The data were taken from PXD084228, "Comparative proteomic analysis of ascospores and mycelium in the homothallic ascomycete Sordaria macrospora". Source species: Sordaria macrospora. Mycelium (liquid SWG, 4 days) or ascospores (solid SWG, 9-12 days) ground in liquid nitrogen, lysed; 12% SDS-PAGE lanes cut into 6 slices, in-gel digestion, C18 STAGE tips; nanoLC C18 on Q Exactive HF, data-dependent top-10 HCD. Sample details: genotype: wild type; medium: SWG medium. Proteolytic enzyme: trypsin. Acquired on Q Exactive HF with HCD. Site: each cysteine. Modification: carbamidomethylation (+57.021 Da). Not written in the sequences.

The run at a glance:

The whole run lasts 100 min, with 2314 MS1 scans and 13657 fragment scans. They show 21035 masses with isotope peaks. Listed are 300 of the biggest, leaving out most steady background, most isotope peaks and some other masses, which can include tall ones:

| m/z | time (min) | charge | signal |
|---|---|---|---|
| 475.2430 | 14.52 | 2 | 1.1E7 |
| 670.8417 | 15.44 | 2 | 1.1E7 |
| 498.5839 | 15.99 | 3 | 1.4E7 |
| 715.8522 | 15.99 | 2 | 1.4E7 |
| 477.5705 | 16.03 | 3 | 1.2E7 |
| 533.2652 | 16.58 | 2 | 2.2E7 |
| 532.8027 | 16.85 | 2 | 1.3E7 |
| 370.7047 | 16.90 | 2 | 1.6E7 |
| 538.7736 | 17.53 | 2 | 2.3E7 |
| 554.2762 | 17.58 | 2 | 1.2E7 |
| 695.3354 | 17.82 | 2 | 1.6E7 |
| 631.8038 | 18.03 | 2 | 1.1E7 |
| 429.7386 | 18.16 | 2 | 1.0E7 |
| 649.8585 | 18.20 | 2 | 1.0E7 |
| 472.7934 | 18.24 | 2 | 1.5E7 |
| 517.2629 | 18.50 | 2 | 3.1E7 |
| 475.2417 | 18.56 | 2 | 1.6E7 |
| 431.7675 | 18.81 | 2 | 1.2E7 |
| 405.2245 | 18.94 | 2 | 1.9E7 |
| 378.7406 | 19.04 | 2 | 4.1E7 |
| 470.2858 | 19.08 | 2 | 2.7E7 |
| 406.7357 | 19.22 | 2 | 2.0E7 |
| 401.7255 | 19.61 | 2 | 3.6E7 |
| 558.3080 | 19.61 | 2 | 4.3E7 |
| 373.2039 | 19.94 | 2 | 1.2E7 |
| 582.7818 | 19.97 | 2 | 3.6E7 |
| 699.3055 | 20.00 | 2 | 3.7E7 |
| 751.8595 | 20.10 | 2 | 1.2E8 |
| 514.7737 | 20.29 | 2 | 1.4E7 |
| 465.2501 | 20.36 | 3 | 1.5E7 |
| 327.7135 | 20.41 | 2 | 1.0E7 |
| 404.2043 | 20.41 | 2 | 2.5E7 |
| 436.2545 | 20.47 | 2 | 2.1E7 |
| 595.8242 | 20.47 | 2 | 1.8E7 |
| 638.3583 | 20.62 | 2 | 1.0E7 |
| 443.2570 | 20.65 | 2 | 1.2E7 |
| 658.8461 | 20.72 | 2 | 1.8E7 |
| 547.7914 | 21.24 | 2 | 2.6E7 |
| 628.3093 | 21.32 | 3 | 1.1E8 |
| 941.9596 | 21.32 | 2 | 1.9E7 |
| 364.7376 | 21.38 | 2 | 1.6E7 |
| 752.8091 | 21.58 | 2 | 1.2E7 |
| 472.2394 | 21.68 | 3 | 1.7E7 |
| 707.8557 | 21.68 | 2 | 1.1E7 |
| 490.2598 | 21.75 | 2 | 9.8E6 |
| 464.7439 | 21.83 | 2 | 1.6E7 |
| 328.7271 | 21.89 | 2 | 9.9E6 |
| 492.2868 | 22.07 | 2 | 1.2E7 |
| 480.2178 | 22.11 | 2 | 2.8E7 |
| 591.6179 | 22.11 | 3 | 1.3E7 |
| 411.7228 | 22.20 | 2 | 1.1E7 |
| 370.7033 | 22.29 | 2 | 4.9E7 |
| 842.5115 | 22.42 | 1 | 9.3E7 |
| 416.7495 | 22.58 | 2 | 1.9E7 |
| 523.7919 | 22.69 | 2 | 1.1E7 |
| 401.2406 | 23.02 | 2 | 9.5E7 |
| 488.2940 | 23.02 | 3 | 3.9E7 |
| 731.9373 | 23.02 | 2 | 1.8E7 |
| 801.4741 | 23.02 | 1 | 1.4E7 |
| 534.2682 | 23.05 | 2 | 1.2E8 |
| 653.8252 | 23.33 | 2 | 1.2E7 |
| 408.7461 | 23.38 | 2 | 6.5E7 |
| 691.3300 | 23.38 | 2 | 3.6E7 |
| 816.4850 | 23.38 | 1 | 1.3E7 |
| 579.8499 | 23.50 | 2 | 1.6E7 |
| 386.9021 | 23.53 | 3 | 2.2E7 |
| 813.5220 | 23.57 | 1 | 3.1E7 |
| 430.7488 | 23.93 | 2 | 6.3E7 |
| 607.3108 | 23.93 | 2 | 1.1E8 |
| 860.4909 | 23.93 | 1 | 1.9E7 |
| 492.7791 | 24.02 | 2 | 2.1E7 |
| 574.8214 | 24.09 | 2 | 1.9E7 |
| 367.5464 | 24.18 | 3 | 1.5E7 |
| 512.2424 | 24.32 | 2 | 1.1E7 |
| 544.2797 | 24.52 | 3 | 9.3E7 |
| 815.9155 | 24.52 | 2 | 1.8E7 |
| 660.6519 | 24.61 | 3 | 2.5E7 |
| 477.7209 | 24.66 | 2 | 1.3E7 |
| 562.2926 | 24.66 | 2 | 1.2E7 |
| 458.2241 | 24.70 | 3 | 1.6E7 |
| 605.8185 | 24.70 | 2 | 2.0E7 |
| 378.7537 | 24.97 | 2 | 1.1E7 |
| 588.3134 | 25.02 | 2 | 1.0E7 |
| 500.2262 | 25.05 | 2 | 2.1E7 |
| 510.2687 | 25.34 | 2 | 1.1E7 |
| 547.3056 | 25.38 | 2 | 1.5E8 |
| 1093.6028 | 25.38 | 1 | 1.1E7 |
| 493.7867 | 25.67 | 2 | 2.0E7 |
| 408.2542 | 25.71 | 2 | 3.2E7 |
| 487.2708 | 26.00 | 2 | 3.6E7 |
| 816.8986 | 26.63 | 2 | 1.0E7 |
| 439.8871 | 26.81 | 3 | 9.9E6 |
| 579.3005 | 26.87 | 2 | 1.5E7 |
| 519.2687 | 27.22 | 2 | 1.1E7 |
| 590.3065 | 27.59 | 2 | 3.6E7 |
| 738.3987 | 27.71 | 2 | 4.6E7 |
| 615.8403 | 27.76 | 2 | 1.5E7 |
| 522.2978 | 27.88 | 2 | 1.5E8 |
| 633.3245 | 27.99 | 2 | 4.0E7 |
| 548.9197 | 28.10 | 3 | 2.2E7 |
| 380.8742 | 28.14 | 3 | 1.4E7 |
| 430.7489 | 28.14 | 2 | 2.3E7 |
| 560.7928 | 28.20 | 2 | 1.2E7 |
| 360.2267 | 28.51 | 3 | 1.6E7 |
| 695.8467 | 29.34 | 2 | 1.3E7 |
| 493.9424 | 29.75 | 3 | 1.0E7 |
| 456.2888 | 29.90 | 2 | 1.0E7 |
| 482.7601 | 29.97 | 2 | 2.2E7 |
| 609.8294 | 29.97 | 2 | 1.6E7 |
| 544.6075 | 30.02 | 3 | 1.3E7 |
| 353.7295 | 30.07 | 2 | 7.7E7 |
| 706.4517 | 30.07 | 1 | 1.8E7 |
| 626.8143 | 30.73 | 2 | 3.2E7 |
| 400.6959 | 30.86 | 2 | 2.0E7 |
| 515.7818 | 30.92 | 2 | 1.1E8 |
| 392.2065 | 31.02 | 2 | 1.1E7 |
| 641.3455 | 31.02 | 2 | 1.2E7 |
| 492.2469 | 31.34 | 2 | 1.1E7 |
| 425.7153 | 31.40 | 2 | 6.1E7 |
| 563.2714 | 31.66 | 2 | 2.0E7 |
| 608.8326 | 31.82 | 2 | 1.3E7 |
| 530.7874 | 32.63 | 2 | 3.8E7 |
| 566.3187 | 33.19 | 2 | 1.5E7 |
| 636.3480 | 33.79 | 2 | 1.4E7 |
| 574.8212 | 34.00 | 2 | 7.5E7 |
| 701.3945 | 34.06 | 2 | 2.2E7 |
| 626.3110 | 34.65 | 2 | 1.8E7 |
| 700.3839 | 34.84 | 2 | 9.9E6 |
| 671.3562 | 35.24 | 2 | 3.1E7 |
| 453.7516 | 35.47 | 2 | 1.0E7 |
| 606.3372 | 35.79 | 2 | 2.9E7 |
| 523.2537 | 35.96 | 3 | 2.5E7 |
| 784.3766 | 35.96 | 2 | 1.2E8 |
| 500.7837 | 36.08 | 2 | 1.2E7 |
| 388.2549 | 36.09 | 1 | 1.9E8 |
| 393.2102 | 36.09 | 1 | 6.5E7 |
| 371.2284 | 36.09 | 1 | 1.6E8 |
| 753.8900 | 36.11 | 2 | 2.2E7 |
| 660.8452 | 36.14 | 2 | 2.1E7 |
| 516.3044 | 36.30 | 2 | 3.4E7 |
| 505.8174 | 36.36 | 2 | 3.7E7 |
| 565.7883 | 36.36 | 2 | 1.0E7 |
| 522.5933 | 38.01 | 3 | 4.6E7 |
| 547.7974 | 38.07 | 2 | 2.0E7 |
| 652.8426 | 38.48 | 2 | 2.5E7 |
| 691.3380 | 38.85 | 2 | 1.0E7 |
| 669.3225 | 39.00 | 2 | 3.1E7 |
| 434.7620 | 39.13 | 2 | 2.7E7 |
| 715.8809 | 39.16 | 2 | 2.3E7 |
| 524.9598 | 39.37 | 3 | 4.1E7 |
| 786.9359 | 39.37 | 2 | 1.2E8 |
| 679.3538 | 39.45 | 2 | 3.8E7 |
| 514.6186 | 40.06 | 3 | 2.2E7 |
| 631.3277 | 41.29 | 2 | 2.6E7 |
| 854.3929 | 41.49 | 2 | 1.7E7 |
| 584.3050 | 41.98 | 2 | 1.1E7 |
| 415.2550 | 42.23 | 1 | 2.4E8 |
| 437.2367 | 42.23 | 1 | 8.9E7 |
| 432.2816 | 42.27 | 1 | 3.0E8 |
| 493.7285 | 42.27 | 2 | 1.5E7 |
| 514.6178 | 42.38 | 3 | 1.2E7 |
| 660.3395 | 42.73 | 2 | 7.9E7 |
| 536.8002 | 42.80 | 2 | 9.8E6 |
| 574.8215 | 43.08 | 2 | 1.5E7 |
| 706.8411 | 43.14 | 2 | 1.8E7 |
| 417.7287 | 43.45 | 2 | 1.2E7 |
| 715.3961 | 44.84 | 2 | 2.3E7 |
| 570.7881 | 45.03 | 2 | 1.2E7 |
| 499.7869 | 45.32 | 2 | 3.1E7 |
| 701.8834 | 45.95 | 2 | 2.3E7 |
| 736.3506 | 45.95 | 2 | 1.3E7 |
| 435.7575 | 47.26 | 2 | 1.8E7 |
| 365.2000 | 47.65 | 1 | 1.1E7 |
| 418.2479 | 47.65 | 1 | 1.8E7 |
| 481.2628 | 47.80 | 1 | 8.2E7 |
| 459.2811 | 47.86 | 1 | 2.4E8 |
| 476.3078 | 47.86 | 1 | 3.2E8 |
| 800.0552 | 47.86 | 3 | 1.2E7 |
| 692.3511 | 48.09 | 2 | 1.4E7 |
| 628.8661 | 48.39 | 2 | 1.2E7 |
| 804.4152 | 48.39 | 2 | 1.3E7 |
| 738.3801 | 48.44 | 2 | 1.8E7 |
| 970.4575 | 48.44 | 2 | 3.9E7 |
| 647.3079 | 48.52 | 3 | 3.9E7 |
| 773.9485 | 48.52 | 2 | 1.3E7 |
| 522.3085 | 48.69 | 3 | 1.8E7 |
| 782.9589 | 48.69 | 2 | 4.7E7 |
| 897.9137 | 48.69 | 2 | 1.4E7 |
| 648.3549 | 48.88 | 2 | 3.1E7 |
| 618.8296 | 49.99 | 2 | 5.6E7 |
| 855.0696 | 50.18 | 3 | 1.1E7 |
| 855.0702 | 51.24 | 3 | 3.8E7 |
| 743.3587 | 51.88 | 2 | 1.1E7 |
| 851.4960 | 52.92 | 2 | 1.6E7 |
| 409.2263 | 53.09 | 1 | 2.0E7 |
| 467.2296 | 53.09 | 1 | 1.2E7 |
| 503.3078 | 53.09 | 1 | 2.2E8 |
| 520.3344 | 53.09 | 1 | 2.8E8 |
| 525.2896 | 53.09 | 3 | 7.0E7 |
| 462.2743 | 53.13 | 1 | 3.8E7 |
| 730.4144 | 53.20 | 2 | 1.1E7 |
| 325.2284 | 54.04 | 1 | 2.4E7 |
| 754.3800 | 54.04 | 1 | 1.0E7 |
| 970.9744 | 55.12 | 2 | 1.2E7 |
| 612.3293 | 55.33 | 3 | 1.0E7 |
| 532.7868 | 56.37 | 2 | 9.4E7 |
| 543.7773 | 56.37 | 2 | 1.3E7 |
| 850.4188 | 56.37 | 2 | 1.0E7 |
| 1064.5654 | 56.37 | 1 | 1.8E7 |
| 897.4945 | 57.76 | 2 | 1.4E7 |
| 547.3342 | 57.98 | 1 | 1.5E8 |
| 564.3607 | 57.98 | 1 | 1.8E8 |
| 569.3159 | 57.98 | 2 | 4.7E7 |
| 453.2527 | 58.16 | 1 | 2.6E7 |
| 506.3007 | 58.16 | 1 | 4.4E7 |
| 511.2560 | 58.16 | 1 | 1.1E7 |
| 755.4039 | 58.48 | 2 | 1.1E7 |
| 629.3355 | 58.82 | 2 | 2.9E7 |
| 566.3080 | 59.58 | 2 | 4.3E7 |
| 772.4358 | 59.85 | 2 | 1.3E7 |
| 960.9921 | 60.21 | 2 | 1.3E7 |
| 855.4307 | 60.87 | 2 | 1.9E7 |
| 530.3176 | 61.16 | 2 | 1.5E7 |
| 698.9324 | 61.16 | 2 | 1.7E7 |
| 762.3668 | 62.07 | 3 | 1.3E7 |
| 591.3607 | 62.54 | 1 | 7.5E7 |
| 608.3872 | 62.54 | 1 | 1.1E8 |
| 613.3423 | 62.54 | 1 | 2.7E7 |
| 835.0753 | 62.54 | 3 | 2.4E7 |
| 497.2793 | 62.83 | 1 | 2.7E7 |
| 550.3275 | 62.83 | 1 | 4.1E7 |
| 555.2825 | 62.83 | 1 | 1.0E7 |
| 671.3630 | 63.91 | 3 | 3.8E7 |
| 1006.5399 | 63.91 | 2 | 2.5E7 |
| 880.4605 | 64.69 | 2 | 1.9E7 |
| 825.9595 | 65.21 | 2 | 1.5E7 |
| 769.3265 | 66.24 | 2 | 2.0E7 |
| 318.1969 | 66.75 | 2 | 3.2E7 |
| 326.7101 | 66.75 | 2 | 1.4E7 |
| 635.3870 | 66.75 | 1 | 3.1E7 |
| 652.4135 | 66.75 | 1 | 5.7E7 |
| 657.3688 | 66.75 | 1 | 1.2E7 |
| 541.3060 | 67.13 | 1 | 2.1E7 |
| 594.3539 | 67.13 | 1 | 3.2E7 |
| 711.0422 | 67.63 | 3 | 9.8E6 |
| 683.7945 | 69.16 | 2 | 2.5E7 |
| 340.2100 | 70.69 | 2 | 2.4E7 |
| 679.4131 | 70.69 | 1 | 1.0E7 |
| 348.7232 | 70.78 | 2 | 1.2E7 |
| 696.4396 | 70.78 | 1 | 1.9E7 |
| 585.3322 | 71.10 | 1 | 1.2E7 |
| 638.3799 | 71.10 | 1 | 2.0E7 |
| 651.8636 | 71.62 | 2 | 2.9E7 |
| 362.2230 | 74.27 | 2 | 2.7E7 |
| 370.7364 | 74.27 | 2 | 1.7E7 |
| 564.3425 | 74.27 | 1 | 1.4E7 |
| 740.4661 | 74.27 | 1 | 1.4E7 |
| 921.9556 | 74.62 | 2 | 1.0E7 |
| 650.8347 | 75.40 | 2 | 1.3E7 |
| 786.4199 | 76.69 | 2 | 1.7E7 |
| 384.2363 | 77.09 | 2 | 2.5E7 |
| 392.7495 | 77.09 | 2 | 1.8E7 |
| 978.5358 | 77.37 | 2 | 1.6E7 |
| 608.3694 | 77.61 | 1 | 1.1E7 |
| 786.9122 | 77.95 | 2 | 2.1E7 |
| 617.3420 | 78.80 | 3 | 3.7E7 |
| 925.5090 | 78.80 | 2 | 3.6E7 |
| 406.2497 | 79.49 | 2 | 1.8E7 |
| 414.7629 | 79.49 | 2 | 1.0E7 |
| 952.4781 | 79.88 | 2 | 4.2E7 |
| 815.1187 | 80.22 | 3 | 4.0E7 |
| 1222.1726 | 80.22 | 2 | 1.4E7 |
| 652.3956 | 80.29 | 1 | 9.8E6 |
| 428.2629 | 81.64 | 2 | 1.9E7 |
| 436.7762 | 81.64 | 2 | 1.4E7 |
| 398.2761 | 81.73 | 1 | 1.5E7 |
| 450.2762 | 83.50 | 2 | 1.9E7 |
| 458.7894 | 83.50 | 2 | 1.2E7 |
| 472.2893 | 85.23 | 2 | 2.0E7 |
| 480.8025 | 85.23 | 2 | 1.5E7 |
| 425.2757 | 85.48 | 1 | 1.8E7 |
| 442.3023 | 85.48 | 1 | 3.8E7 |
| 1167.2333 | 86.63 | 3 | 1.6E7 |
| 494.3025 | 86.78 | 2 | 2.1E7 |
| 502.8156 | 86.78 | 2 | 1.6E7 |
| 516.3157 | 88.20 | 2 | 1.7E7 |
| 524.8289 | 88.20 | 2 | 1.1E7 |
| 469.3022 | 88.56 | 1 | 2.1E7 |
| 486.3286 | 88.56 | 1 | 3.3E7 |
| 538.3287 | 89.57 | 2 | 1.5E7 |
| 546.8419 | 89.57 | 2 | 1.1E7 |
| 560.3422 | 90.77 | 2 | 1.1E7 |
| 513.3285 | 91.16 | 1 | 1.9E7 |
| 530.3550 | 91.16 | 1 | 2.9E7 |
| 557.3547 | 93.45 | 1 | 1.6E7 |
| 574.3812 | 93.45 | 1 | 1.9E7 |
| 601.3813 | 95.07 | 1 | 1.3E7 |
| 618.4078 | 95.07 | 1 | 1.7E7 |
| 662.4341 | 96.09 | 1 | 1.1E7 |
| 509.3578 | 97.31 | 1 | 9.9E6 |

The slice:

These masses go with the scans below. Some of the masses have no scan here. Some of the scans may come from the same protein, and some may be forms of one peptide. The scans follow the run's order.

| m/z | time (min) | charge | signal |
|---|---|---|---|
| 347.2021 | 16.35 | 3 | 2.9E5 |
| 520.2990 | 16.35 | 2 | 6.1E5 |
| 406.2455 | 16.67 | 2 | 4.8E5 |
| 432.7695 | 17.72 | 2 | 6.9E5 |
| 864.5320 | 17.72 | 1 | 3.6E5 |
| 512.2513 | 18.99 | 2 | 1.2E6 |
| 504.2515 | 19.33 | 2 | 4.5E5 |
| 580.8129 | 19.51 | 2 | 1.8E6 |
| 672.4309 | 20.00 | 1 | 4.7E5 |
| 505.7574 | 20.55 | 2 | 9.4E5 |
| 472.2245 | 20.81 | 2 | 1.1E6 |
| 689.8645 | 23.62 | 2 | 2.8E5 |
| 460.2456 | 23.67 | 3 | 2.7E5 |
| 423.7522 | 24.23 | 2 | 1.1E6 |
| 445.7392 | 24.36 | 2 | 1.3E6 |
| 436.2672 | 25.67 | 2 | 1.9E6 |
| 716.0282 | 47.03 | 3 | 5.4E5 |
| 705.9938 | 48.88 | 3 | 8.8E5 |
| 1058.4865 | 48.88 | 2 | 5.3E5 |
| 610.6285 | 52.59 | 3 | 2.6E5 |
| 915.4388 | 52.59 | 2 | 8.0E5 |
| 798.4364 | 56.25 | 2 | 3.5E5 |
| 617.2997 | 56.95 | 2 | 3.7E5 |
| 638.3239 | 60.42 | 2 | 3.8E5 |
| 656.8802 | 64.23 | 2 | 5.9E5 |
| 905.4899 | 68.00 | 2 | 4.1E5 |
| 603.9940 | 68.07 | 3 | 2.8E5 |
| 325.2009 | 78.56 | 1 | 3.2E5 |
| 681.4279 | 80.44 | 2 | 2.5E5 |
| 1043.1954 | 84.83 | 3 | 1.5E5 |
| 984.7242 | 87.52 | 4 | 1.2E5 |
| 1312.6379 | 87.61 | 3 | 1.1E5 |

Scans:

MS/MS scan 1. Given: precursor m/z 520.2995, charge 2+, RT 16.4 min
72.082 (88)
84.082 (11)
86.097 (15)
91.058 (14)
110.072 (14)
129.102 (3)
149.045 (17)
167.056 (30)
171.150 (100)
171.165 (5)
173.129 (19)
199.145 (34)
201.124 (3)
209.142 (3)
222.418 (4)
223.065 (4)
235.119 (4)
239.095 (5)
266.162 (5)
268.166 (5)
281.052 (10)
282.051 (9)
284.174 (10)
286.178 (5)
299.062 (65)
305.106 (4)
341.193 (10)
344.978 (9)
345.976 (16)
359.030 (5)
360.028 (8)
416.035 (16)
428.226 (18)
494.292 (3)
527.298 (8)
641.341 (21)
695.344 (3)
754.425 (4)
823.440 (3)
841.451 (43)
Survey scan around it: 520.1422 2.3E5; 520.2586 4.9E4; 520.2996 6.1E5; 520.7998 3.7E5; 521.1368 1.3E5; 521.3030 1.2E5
Assignments: y2+ +HK (284.174), y3+ +G (341.193), y4+ +S (428.226), y5+ +V (527.298), y6+ +N (641.341), y7+ +I (754.425), y8+ +S (841.451), b2+ +VV (199.145), b3+ +S (286.178), y1-H2O+ (129.102), y2-H2O+ (266.162), y8-H2O+ (823.440), b3-H2O+ (268.166), a2+ (171.150), internal SI-CO (173.129), internal SI (201.124), imm(V) (72.082), imm(K-NH3) (84.082), imm(L/I) (86.097), imm(H) (110.072)
Call: VVSINVSGHK
Conf.: 99%

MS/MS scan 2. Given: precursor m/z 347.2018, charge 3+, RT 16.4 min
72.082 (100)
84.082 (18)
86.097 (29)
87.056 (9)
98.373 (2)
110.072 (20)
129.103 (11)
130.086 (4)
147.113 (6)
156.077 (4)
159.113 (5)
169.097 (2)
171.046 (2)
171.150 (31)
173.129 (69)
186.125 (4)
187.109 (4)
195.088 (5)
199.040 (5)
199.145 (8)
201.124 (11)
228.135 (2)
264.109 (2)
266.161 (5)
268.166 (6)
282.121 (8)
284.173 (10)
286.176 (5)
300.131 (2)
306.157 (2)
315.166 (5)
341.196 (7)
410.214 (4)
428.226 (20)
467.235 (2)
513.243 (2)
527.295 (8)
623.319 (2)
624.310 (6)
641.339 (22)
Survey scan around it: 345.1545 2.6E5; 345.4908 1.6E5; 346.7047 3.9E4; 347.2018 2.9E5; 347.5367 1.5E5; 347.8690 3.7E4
Same neutral mass as scan 1, in a different charge state and at about the same time. Shared peaks include scan 1's b2+, b3+, y2+, y3+, y4+, y5+ and y6+.
Assignments: y1+ +K (147.113), y2+ +H (284.173), y3+ +G (341.196), y4+ +S (428.226), y5+ +V (527.295), y6+ +N (641.339), b2+ +VV (199.145), b3+ +S (286.176), y1-H2O+ (129.103), y1-NH3+ (130.086), y2-H2O+ (266.161), y4-H2O+ (410.214), y6-NH3+ (624.310), b3-H2O+ (268.166), a2+ (171.150), internal VS-CO (159.113), internal VS-H2O (169.097), internal SI-CO (173.129), internal VS (187.109), internal GH (195.088), internal SI (201.124), internal IN (228.135), internal SGH-H2O (264.109), internal SGH (282.121), internal SIN (315.166), imm(V) (72.082), imm(K-NH3) (84.082), imm(L/I) (86.097), imm(N) (87.056), imm(H) (110.072)
Call: VVSINVSGHK
Conf.: 99%

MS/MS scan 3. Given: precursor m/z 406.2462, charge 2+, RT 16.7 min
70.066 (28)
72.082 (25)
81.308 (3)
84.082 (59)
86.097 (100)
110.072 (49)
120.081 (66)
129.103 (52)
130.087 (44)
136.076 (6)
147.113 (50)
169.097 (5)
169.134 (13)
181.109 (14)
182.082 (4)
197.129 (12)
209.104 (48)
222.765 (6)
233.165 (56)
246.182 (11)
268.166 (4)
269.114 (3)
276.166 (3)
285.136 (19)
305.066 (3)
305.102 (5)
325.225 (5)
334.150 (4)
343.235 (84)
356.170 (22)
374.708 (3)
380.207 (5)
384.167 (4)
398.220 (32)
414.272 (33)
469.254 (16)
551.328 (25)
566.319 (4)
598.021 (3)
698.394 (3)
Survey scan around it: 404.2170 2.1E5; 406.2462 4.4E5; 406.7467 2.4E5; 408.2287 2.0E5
Assignments: y1+ +K (147.113), y2+ +V (246.182), y3+ +P (343.235), y4+ +A (414.272), y5+ +H (551.328), y5++ (276.166), y6+ +F (698.394), b3+ +LFH (398.220), b4+ +A (469.254), b5+ +P (566.319), y1-H2O+ (129.103), y1-NH3+ (130.087), y3-H2O+ (325.225), b3-H2O+ (380.207), a2+ (233.165), internal AP (169.097), internal PV-CO (169.134), internal HA-CO (181.109), internal PV (197.129), internal HA (209.104), internal APV (268.166), internal FH (285.136), internal FHA (356.170), imm(P) (70.066), imm(V) (72.082), imm(K-NH3) (84.082), imm(L/I) (86.097), imm(H) (110.072), imm(F) (120.081)
Call: LFHAPVK
Conf.: 99%

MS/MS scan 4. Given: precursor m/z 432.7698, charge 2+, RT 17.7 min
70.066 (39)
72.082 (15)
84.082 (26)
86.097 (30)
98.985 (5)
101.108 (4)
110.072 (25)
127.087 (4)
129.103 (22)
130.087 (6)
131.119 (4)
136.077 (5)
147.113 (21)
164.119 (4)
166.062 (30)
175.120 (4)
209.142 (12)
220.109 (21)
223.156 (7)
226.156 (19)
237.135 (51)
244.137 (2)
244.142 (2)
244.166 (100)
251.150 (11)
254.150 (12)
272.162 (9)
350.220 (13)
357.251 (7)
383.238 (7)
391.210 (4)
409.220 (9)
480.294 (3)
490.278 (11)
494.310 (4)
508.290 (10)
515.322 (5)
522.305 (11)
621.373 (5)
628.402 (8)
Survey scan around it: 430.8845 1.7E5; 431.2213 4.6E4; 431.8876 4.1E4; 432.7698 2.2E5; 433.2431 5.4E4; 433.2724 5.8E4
Assignments: y1+ +K (147.113), y2+ +P (244.166), y3+ +I (357.251), y5+ +SA (515.322), y6+ +L (628.402), y7++ +H (383.238), b2+ +VH (237.135), b3+ +L (350.220), b5+ +SA (508.290), b6+ +I (621.373), y1-H2O+ (129.103), y1-NH3+ (130.087), y2-H2O+ (226.156), b5-H2O+ (490.278), a2+ (209.142), a5+ (480.294), internal HL-CO (223.156), internal HL (251.150), internal LSA-H2O (254.150), internal LSA (272.162), internal HLSA (409.220), imm(P) (70.066), imm(V) (72.082), imm(K-NH3) (84.082), imm(L/I) (86.097), imm(K) (101.108), imm(H) (110.072)
Call: VHLSAIPK
Conf.: 99%

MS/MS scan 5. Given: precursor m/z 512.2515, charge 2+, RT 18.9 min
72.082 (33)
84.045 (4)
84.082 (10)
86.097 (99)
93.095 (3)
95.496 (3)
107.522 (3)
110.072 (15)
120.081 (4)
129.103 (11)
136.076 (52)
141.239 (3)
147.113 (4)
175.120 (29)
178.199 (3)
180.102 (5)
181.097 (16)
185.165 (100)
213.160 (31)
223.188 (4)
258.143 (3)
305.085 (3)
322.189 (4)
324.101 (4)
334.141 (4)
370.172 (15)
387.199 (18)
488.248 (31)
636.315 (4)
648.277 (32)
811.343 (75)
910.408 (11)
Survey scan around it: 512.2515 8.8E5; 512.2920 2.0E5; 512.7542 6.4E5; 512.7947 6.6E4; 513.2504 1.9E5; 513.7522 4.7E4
Assignments: y1+ +R (175.120), y3+ +PD (387.199), y4+ +T (488.248), y5+ +C (648.277), y6+ +Y (811.343), y7+ +V (910.408), b2+ +LV (213.160), y3-NH3+ (370.172), a2+ (185.165), internal YC (324.101), imm(V) (72.082), imm(L/I) (86.097), imm(Y) (136.076)
Call: LVYCTPDR
Conf.: 99%

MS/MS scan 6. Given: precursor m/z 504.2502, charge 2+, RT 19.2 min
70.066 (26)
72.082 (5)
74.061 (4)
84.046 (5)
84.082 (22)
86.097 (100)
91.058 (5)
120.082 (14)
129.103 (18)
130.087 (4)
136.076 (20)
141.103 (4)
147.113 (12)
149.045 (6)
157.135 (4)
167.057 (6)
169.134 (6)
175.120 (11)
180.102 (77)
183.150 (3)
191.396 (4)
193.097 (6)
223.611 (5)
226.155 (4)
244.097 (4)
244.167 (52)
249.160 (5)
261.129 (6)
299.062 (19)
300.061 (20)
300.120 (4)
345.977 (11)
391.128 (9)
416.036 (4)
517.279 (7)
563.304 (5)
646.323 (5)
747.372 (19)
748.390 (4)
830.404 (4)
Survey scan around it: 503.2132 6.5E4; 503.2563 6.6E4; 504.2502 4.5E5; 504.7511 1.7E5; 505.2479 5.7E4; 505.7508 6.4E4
Assignments: y1+ +K (147.113), y2+ +P (244.167), y4+ +CL (517.279), y5+ +E (646.323), y6+ +T (747.372), b2+ +LM(ox) (261.129), y1-H2O+ (129.103), y1-NH3+ (130.087), y2-H2O+ (226.155), y7-CH4SO+ (830.404), internal TEC (391.128), imm(P) (70.066), imm(T) (74.061), imm(E-H2O) (84.046), imm(K-NH3) (84.082), imm(L/I) (86.097)
Call: LM(ox)TECLPK
Conf.: 99%

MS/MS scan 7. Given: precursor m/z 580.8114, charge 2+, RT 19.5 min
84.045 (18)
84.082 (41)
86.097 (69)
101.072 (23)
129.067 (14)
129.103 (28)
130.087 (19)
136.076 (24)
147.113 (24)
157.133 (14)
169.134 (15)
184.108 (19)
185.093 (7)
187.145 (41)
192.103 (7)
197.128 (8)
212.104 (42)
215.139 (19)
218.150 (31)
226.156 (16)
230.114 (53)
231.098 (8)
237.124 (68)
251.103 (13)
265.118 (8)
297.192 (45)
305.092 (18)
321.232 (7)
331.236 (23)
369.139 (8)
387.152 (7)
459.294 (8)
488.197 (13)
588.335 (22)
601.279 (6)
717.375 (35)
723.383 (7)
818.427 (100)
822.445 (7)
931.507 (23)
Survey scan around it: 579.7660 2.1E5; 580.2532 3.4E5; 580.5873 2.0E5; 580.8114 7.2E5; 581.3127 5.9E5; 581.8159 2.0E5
Assignments: y1+ +K (147.113), y2+ +A (218.150), y3+ +L (331.236), y4+ +Q (459.294), y5+ +E (588.335), y6+ +E (717.375), y7+ +T (818.427), y8+ +L (931.507), b2+ +AG (129.067), b3+ +T (230.114), y1-H2O+ (129.103), y1-NH3+ (130.087), b3-H2O+ (212.104), a2+ (101.072), internal TL-CO (187.145), internal TL-H2O (197.128), internal TL (215.139), internal TE (231.098), internal EEQ-H2O (369.139), internal EEQ (387.152), internal TEEQ (488.197), imm(E-H2O) (84.045), imm(K-NH3) (84.082), imm(L/I) (86.097)
Call: AGTLTEEQLAK
Conf.: 99%

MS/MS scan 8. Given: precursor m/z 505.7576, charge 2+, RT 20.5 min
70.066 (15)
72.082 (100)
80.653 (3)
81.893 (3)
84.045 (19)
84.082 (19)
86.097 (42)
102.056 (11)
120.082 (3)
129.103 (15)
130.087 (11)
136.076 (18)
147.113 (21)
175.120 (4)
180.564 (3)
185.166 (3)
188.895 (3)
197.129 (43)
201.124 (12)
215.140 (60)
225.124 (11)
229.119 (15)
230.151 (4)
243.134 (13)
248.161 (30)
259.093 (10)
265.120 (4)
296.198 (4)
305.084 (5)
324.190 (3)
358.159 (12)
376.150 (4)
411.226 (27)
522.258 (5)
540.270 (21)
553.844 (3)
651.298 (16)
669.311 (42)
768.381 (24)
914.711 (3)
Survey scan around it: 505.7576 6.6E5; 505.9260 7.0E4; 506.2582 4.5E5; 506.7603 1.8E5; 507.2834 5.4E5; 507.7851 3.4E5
Assignments: y1+ +K (147.113), y2+ +T (248.161), y3+ +Y (411.226), y4+ +E (540.270), y5+ +E (669.311), y6+ +V (768.381), b2+ +EL (243.134), y1-H2O+ (129.103), y1-NH3+ (130.087), y2-H2O+ (230.151), y4-H2O+ (522.258), y5-H2O+ (651.298), b2-H2O+ (225.124), b3-H2O+ (324.190), a1+ (102.056), a2+ (215.140), internal VE-CO (201.124), internal VE (229.119), internal EE (259.093), internal YT (265.120), internal VEE (358.159), imm(V) (72.082), imm(E-H2O) (84.045), imm(K-NH3) (84.082), imm(L/I) (86.097), imm(Y) (136.076)
Call: ELVEEYTK
Conf.: 99%

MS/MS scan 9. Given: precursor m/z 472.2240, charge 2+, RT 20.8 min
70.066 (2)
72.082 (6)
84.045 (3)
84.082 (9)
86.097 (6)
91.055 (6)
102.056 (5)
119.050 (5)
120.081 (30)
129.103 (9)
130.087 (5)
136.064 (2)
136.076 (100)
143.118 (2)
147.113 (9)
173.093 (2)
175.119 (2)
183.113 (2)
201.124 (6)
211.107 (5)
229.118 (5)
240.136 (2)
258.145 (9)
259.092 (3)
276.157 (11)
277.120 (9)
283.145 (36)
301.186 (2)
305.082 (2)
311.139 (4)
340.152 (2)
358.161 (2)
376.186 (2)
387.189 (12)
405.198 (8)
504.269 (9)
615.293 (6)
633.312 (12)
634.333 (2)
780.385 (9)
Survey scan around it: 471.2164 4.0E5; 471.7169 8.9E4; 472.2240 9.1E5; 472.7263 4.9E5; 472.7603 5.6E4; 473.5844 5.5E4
Assignments: y1+ +K (147.113), y2+ +E (276.157), y3+ +E (405.198), y4+ +V (504.269), y5+ +E (633.312), y6+ +F (780.385), b2+ +YF (311.139), y1-H2O+ (129.103), y1-NH3+ (130.087), y2-H2O+ (258.145), y3-H2O+ (387.189), y5-H2O+ (615.293), a2+ (283.145), internal EV-CO (201.124), internal EV-H2O (211.107), internal EV (229.118), internal EE (259.092), internal FE (277.120), internal EVE-H2O (340.152), internal EVE (358.161), internal FEV (376.186), imm(V) (72.082), imm(E-H2O) (84.045), imm(K-NH3) (84.082), imm(E) (102.056), imm(F) (120.081), imm(Y) (136.076)
Call: YFEVEEK
Conf.: 99%

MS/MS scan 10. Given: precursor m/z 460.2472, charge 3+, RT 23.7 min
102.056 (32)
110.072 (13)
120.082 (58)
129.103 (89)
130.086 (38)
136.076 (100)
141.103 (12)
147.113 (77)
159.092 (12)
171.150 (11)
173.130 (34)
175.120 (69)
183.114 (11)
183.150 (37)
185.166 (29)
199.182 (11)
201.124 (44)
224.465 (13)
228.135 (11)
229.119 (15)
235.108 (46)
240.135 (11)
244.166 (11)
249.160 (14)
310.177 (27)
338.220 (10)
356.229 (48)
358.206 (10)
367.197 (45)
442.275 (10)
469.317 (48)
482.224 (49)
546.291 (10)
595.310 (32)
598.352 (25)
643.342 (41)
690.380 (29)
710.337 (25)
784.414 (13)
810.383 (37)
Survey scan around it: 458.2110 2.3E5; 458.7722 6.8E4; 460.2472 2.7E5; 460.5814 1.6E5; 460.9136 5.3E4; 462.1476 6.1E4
Assignments: y1+ +K (147.113), y2+ +Y (310.177), y3+ +G (367.197), y4+ +D (482.224), y5+ +L (595.310), y6+ +D (710.337), b3+ +KQV (356.229), b4+ +I (469.317), b5+ +E (598.352), b7+ +AD (784.414), y1-H2O+ (129.103), y1-NH3+ (130.086), b2-NH3+ (240.135), b3-H2O+ (338.220), internal DL-CO (201.124), internal QV (228.135), internal DL (229.119), imm(E) (102.056), imm(Y) (136.076)
Call: KQVIEADLDGYK
Conf.: 99%

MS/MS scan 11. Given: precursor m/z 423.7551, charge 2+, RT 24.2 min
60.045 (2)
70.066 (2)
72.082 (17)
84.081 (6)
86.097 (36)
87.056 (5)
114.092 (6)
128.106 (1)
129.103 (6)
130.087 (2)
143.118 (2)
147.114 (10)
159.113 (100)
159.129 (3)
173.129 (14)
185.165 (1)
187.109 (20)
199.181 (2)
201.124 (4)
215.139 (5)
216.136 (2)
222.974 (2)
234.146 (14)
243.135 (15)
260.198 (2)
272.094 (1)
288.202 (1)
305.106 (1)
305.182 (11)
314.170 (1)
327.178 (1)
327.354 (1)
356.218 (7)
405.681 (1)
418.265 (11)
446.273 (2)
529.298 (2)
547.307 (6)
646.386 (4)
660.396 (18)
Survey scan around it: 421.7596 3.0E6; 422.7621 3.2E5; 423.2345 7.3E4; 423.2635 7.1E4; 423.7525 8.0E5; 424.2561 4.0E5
Assignments: y1+ +K (147.114), y2+ +S (234.146), y3+ +A (305.182), y4+ +L (418.265), y5+ +E (547.307), y6+ +L (660.396), b2+ +SV (187.109), y1-H2O+ (129.103), y1-NH3+ (130.087), y2-H2O+ (216.136), y4-NH3++ (201.124), y5-H2O+ (529.298), a1+ (60.045), a2+ (159.113), internal LE-CO (215.139), internal LE (243.135), internal ELA (314.170), internal LEL (356.218), imm(V) (72.082), imm(K-NH3) (84.081), imm(L/I) (86.097)
Call: SVLELASK
Conf.: 90%

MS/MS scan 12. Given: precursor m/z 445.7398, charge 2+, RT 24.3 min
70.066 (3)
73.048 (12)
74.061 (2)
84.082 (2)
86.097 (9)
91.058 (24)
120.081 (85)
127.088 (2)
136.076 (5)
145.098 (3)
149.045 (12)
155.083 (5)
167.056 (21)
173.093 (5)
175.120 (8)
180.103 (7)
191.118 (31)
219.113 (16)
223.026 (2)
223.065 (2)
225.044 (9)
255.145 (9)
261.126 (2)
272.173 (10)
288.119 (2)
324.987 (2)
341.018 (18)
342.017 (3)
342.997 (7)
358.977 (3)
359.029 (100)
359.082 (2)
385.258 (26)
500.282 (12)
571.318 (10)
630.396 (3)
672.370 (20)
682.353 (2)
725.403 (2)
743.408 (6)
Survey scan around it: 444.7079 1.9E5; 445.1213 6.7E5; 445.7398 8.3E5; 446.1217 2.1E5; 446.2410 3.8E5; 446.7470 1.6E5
Assignments: y1+ +R (175.120), y2+ +P (272.173), y3+ +L (385.258), y4+ +D (500.282), y5+ +A (571.318), y6+ +T (672.370), y7+ +A (743.408), b2+ +FA (219.113), y2-NH3+ (255.145), y7-H2O+ (725.403), a2+ (191.118), internal AT-CO (145.098), internal AT-H2O (155.083), internal AT (173.093), internal TAD (288.119), imm(P) (70.066), imm(T) (74.061), imm(L/I) (86.097), imm(F) (120.081)
Call: FATADLPR
Conf.: 99%

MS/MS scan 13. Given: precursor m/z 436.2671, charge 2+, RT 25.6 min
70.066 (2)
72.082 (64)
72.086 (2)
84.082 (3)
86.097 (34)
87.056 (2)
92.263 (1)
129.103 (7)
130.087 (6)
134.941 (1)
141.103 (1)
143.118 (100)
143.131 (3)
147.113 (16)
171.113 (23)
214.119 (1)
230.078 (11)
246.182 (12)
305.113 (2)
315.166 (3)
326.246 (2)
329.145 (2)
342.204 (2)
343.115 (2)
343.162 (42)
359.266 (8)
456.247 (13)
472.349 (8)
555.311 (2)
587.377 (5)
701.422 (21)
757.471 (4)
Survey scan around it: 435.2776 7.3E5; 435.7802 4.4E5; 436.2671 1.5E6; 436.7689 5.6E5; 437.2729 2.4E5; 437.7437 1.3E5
Assignments: y1+ +K (147.113), y2+ +V (246.182), y3+ +L (359.266), y4+ +L (472.349), y5+ +D (587.377), y6+ +N (701.422), b2+ +AV (171.113), y1-H2O+ (129.103), y1-NH3+ (130.087), y6-H2O++ (342.204), a2+ (143.118), internal VN (214.119), internal ND (230.078), internal LLV (326.246), internal VND (329.145), internal NDL (343.162), internal NDLL (456.247), imm(V) (72.082), imm(K-NH3) (84.082), imm(L/I) (86.097), imm(N) (87.056)
Call: AVNDLLVK
Conf.: 99%

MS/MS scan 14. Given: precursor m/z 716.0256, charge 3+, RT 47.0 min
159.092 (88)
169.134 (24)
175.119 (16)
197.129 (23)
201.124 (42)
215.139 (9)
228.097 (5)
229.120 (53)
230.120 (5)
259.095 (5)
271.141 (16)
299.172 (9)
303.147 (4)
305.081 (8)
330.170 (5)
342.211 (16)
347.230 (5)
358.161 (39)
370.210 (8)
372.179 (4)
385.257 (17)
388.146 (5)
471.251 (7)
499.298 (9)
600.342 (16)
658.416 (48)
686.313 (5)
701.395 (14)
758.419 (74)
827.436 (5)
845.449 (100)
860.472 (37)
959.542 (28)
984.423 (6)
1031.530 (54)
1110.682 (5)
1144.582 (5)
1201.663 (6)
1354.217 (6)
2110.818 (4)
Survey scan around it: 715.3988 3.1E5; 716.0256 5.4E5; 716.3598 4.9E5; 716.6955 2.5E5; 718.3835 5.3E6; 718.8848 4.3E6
Assignments: y1+ +R (175.119), y3+ +PI (385.257), y4+ +N (499.298), y5+ +T (600.342), y6+ +T (701.395), y7+ +G (758.419), y8+ +S (845.449), y9+ +W (1031.530), b4+ (271.141), b5+ +V (370.210), b9+ (686.313), y8-H2O+ (827.436), internal SL (201.124), internal AAGV (299.172), imm(W) (159.092)
Call: AAAGVSGGDASASLWSGTTNPIR
Conf.: 99%

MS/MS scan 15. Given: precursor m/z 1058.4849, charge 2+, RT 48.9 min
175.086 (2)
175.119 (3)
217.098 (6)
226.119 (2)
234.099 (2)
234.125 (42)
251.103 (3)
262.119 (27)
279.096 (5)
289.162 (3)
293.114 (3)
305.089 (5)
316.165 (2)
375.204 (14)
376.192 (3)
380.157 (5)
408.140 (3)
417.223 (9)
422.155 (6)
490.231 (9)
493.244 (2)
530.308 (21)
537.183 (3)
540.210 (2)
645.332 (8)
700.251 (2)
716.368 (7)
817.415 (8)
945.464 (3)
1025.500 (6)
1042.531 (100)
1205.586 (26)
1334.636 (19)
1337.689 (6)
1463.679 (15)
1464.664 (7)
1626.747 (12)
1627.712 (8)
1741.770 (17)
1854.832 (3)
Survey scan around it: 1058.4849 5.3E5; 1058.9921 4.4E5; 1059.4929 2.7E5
Assignments: y1+ +R (175.119), y2+ +N (289.162), y3+ +Q (417.223), y4+ +I (530.308), y5+ +D (645.332), y6+ +A (716.368), y7+ +T (817.415), y8+ +Q (945.464), y9+ +P (1042.531), y10+ +Y (1205.586), y11+ +E (1334.636), y12+ +E (1463.679), y13+ +Y (1626.747), y14+ +D (1741.770), y15+ +I (1854.832), b2+ +NF (262.119), b3+ +I (375.204), b4+ +D (490.231), y9-NH3+ (1025.500), a2+ (234.125), internal PQ (226.119), internal DY-CO (251.103), internal DY (279.096), internal YE (293.114), internal DYE (408.140), internal YEE (422.155), internal DYEE (537.183)
Call: NFIDYEEYPQTADIQNR
Conf.: 99%

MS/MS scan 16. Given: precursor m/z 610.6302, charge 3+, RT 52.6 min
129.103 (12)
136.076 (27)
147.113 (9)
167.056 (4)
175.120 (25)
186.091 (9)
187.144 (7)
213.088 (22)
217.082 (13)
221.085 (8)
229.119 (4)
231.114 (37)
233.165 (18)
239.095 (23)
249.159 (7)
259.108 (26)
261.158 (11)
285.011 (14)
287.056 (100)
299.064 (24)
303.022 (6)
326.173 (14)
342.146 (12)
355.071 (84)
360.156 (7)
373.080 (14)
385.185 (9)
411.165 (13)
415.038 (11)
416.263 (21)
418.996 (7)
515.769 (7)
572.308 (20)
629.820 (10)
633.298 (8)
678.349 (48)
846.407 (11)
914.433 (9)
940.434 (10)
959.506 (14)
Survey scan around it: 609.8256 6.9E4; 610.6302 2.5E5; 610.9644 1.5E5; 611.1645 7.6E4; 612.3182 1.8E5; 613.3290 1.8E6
Assignments: y1+ +R (175.120), y3+ +QL (416.263), y8++ (515.769), y9++ +L (572.308), y10++ +D (629.820), y11++ +P (678.349), b2+ +(pyro)-QF (259.108), b3+ +T (360.156), y7-NH3+ (914.433), b3-H2O+ (342.146), a2+ (231.114), internal PDL (326.173)
Call: (pyro)-QFTDPDLVEDRDQLR
Conf.: 99%

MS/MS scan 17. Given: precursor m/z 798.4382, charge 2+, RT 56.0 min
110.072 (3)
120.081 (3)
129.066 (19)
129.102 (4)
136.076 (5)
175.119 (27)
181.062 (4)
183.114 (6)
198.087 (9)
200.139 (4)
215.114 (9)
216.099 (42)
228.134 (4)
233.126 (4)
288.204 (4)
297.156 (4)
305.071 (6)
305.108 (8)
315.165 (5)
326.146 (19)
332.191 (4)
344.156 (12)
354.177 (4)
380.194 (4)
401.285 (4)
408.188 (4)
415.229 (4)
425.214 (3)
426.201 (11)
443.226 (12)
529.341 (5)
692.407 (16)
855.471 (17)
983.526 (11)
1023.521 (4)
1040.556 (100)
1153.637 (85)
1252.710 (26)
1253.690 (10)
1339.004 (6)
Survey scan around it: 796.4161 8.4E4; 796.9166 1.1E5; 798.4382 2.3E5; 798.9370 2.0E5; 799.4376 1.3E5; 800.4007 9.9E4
Assignments: y1+ +R (175.119), y2+ +I (288.204), y3+ +L (401.285), y4+ +Q (529.341), y5+ +Y (692.407), y6+ +Y (855.471), y7+ +Q (983.526), y8+ +G (1040.556), y9+ +I (1153.637), y10+ +V (1252.710), b2+ +GA (129.066), b3+ +S (216.099), b4+ +Q (344.156), b5+ +V (443.226), y8-NH3+ (1023.521), b3-H2O+ (198.087), b4-H2O+ (326.146), b5-H2O+ (425.214), b5-NH3+ (426.201), a5+ (415.229), internal QV-CO (200.139), internal QV (228.134), internal SQV-H2O (297.156), internal SQV (315.165), imm(Y) (136.076)
Call: GASQVIGQYYQLIR
Conf.: 99%

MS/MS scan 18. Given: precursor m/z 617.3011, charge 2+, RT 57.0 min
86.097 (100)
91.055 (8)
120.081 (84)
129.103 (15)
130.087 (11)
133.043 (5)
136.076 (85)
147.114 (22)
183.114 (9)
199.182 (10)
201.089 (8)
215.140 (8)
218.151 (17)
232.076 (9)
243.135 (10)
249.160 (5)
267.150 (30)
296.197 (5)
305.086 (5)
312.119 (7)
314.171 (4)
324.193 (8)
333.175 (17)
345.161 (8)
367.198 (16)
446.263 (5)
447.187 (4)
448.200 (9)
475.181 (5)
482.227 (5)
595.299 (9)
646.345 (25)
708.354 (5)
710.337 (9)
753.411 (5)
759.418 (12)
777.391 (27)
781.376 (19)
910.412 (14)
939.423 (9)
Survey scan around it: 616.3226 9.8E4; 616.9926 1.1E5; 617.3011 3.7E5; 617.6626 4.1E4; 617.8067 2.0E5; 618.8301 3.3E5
Compared with scan 10, the neutral mass is about 145.13 Da lighter. Recurring here: that scan's y1+, y3+, y4+ and y6+. Shifted by that mass: that scan's b4+ to 324.193 (b3+ here).
Assignments: y1+ +K (147.114), y3+ +GY (367.198), y4+ +D (482.227), y6+ +DL (710.337), y7+ +A (781.376), y8+ +E (910.412), b3+ +(pyro)-QVI (324.193), y1-H2O+ (129.103), y1-NH3+ (130.087), a2+ (183.114), a3+ (296.197), internal EA (201.089), internal IE-CO (215.140), internal IE (243.135), internal IEA (314.171), imm(L/I) (86.097), imm(Y) (136.076)
Call: (pyro)-QVIEADLDGYK
Conf.: 90%

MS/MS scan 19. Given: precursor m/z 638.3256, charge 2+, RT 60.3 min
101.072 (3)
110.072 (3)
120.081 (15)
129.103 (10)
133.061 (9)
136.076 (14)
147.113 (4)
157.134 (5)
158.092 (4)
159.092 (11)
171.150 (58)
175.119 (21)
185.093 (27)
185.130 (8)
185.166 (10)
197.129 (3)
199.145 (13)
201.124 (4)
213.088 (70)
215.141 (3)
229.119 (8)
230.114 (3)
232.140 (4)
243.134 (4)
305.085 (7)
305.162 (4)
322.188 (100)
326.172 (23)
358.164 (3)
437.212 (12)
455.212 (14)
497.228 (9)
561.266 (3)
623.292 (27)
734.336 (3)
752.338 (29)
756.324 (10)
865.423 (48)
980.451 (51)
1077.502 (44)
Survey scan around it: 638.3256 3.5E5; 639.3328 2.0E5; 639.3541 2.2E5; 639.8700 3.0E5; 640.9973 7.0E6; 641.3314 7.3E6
Assignments: y1+ +R (175.119), y2+ +F (322.188), y3+ +D (437.212), y4+ +W (623.292), y5+ +E (752.338), y6+ +L (865.423), y7+ +D (980.451), y8+ +P (1077.502), b2+ +VV (199.145), y1-NH3+ (158.092), y2-NH3+ (305.162), a2+ (171.150), internal PD-CO (185.093), internal VP (197.129), internal DL-CO (201.124), internal PD (213.088), internal LE-CO (215.141), internal DL (229.119), internal LE (243.134), internal PDL (326.172), internal DLE (358.164), internal PDLE (455.212), internal PDLEWD (756.324), imm(F) (120.081), imm(W) (159.092)
Call: VVPDLEWDFR
Conf.: 99%

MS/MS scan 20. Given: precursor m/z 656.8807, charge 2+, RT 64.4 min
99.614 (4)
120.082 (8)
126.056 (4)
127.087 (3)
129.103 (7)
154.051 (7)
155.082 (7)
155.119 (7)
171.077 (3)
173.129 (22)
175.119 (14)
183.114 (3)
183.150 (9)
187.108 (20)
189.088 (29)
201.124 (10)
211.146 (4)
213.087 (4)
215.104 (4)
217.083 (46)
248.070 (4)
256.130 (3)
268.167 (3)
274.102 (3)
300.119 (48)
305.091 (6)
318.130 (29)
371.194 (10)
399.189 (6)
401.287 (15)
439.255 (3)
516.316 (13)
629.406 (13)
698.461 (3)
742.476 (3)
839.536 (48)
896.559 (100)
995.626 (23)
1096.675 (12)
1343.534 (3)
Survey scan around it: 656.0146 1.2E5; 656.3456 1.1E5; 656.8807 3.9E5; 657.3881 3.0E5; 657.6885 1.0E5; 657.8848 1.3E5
Assignments: y1+ +R (175.119), y3+ +IL (401.287), y4+ +D (516.316), y5+ +I (629.406), y7+ +PL (839.536), y8+ +G (896.559), y9+ +V (995.626), y10+ +T (1096.675), b2+ +SE (217.083), b3+ +T (318.130), b3-H2O+ (300.119), b4-H2O+ (399.189), a2+ (189.088), internal GP-CO (127.087), internal GP (155.082), internal TV-CO (173.129), internal TV-H2O (183.114), internal PL-CO (183.150), internal TV (201.124), internal PL (211.146), internal GPL (268.167), internal PLID (439.255)
Call: SETVGPLIDILR
Conf.: 99%

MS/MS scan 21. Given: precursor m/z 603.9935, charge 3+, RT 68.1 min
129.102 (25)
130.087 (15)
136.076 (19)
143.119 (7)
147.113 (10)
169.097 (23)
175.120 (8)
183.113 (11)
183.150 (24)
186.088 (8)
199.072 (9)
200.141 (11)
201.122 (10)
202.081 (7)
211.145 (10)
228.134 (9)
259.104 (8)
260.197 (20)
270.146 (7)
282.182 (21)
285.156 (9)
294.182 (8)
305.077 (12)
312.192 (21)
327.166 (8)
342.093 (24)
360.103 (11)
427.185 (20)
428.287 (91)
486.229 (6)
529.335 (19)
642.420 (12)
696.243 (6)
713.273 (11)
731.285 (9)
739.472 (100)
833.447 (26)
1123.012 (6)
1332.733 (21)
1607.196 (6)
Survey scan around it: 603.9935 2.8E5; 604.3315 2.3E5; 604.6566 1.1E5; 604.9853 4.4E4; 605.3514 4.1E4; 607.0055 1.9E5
Assignments: y1+ +K (147.113), y2+ +L (260.197), y4+ +PA (428.287), y5+ +T (529.335), y6+ +L (642.420), y7+ +P (739.472), b3+ +EDD (360.103), b7+ (731.285), y1-H2O+ (129.102), y1-NH3+ (130.087), b3-H2O+ (342.093), b7-H2O+ (713.273), internal PA (169.097), internal IS-H2O (183.113), internal LP-CO (183.150), internal LN-CO (200.141), internal IS (201.122), internal SN (202.081), internal LP (211.145), internal LN (228.134), internal SNG (259.104), internal TPA (270.146), internal PAL (282.182), internal NGL (285.156), internal PLT-H2O (294.182), internal PLT (312.192)
Call: EDDISNGLNLPLTPALK
Conf.: 99%

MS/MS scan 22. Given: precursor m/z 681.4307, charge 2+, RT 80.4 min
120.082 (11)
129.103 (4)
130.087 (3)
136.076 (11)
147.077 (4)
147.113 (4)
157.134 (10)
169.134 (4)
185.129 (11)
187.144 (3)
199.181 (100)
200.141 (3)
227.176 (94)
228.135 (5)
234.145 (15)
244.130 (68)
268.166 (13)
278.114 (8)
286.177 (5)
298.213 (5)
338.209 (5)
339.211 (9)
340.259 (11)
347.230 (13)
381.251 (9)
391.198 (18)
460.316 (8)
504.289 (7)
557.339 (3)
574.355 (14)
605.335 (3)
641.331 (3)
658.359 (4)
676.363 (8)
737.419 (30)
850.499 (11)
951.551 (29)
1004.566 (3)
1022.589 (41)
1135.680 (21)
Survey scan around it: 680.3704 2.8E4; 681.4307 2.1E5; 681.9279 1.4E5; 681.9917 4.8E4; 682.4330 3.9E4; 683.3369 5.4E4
Assignments: y1+ +K (147.113), y2+ +S (234.145), y3+ +L (347.230), y4+ +L (460.316), y5+ +N (574.355), y6+ +Y (737.419), y7+ +L (850.499), y8+ +T (951.551), y9+ +A (1022.589), y10+ +I (1135.680), b2+ +LL (227.176), b3+ +I (340.259), y1-H2O+ (129.103), y1-NH3+ (130.087), y5-NH3+ (557.339), y9-H2O+ (1004.566), a2+ (199.181), internal IA-CO (157.134), internal IA (185.129), internal NL-CO (200.141), internal NL (228.135), internal IAT-H2O (268.166), internal YN (278.114), internal IAT (286.177), internal LIA (298.213), internal LYN (391.198), imm(Y) (136.076)
Call: LLIATLYNLLSK
Conf.: 99%

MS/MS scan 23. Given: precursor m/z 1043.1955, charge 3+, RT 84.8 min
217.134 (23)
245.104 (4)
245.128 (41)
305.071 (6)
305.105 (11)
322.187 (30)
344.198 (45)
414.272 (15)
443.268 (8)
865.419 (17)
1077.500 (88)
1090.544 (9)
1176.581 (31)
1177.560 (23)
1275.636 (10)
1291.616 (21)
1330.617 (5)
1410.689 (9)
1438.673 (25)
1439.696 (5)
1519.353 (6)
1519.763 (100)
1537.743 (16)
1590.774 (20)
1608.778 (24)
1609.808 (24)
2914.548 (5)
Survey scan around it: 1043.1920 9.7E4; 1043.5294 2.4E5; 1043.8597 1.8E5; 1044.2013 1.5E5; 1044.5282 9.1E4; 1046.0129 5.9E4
Compared with scan 19, the neutral mass is about 1851.93 Da heavier. Recurring here: that scan's y2+, y6+ and y8+.
Assignments: y2+ +FR (322.187), y6+ (865.419), y8+ +PD (1077.500), y9+ +V (1176.581), y10+ +V (1275.636), y12+ +PF (1519.763), y13+ +A (1590.774), b11+ (1090.544), b12+ +S (1177.560), b14+ +GG (1291.616), b15+ +F (1438.673), b16+ +V (1537.743), b17+ +A (1608.778), a15+ (1410.689), internal PF-CO (217.134), internal PF (245.128)
Call: GLDTPIHVDAASGGFVAPFVVPDLEWDFR
Conf.: 90%

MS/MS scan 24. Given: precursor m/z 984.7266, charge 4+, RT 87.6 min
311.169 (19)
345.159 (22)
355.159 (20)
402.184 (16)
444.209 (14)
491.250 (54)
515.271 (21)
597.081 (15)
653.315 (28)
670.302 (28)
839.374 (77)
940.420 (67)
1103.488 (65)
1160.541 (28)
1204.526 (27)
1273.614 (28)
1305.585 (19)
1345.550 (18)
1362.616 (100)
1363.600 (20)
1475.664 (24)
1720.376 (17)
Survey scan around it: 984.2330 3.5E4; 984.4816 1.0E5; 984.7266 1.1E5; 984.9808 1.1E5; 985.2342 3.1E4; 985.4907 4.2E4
Assignments: y5+ (653.315), y7+ +GE (839.374), y8+ +T (940.420), y9+ +Y (1103.488), y10+ +T (1204.526), y11+ +T (1305.585), y12+ +G (1362.616), y13+ +L (1475.664), b4+ (491.250), b10+ (1160.541), b11+ +L (1273.614), internal ICA (345.159), internal PQE (355.159), internal PQETVD (670.302)
Call: YVIDPQETVDLVDEN(deam)TIGICAILGTTYTGEYEDVK picked at isotope +1
Conf.: 50%
Also possible: YVIDPQETVDLVDENTIGICAILGTTYTGEYEDVK picked at isotope +2 (prob. 40%)

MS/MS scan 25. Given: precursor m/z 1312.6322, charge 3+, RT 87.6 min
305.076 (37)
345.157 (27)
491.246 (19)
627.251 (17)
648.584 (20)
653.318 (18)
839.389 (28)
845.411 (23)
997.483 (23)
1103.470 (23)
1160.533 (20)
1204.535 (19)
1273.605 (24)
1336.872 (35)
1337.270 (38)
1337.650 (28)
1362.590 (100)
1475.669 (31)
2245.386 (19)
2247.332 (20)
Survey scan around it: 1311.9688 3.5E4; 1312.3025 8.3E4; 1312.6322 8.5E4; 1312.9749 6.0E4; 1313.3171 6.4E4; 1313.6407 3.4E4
Assignments: y5+ (653.318), y7+ +GE (839.389), y9+ +YT (1103.470), y10+ +T (1204.535), y12+ +GT (1362.590), y13+ +L (1475.669), b4+ (491.246), b7+ +PQE (845.411), b10+ +TVD (1160.533), b11+ +L (1273.605), internal ICA (345.157)
Call: YVIDPQETVDLVDEN(deam)TIGICAILGTTYTGEYEDVK picked at isotope +1
Conf.: 50%
Also possible: YVIDPQETVDLVDENTIGICAILGTTYTGEYEDVK picked at isotope +2 (prob. 35%)

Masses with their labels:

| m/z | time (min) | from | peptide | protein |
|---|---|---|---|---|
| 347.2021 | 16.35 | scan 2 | VVSINVSGHK | Glutamate decarboxylase (A0A8S8ZNC3) |
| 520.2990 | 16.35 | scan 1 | VVSINVSGHK | Glutamate decarboxylase (A0A8S8ZNC3) |
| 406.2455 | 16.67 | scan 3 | LFHAPVK | Glutamate decarboxylase (A0A8S8ZNC3) |
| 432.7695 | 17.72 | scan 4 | VHLSAIPK | Glutamate decarboxylase (A0A8S8ZNC3) |
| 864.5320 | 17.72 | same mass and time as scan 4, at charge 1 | VHLSAIPK | Glutamate decarboxylase (A0A8S8ZNC3) |
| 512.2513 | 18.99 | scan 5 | LVYCTPDR | Glutamate decarboxylase (A0A8S8ZNC3) |
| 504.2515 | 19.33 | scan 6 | LM(ox)TECLPK | Glutamate decarboxylase (A0A8S8ZNC3) |
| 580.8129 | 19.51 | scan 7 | AGTLTEEQLAK | V-type proton ATPase subunit H (A0A8S9A232) |
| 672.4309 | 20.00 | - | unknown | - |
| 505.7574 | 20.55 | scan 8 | ELVEEYTK | V-type proton ATPase subunit H (A0A8S9A232) |
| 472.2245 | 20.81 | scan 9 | YFEVEEK | Glutamate decarboxylase (A0A8S8ZNC3) |
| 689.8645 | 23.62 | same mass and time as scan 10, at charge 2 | KQVIEADLDGYK | V-type proton ATPase subunit H (A0A8S9A232) |
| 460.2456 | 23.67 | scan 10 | KQVIEADLDGYK | V-type proton ATPase subunit H (A0A8S9A232) |
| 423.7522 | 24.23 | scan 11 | SVLELASK | V-type proton ATPase subunit H (A0A8S9A232) |
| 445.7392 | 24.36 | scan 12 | FATADLPR | Glutamate decarboxylase (A0A8S8ZNC3) |
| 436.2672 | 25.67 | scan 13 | AVNDLLVK | Glutamate decarboxylase (A0A8S8ZNC3) |
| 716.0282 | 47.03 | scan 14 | AAAGVSGGDASASLWSGTTNPIR | V-type proton ATPase subunit H (A0A8S9A232) |
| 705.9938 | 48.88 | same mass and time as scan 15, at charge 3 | NFIDYEEYPQTADIQNR | Glutamate decarboxylase (A0A8S8ZNC3) |
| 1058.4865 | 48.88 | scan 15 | NFIDYEEYPQTADIQNR | Glutamate decarboxylase (A0A8S8ZNC3) |
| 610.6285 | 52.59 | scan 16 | (pyro)-QFTDPDLVEDRDQLR | V-type proton ATPase subunit H (A0A8S9A232) |
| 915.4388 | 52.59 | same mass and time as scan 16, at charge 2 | (pyro)-QFTDPDLVEDRDQLR | V-type proton ATPase subunit H (A0A8S9A232) |
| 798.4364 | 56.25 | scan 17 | GASQVIGQYYQLIR | Glutamate decarboxylase (A0A8S8ZNC3) |
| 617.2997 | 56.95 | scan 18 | (pyro)-QVIEADLDGYK | V-type proton ATPase subunit H (A0A8S9A232) |
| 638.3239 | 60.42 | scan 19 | VVPDLEWDFR | Glutamate decarboxylase (A0A8S8ZNC3) |
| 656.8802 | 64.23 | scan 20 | SETVGPLIDILR | V-type proton ATPase subunit H (A0A8S9A232) |
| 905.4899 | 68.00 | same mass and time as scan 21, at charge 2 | EDDISNGLNLPLTPALK | Glutamate decarboxylase (A0A8S8ZNC3) |
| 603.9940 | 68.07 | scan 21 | EDDISNGLNLPLTPALK | Glutamate decarboxylase (A0A8S8ZNC3) |
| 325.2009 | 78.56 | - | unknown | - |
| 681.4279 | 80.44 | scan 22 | LLIATLYNLLSK | V-type proton ATPase subunit H (A0A8S9A232) |
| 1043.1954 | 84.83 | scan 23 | GLDTPIHVDAASGGFVAPFVVPDLEWDFR | Glutamate decarboxylase (A0A8S8ZNC3) |
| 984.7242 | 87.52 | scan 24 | YVIDPQETVDLVDEN(deam)TIGICAILGTTYTGEYEDVK picked at isotope +1 (uncertain) | Glutamate decarboxylase (A0A8S8ZNC3) |
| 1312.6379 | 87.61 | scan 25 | YVIDPQETVDLVDEN(deam)TIGICAILGTTYTGEYEDVK picked at isotope +1 (uncertain) | Glutamate decarboxylase (A0A8S8ZNC3) |

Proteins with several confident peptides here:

- Scans 1, 2, 3, 4, 5, 6, 9, 12, 13, 15, 17, 19, 21, 23, 24 and 25: 14 peptides of Glutamate decarboxylase (SMACR_12755, A0A8S8ZNC3). These scans cover residues 2-26, 48-55, 101-125, 133-139, 201-258, 260-288, 292-301 and 345-358 of its 674 residues.
- Scans 7, 8, 10, 11, 14, 16, 18, 20 and 22: 9 peptides of V-type proton ATPase subunit H (SMACR_04272, A0A8S9A232). These scans cover residues 29-39, 52-63, 74-81, 204-238, 300-311 and 336-358 of its 481 residues.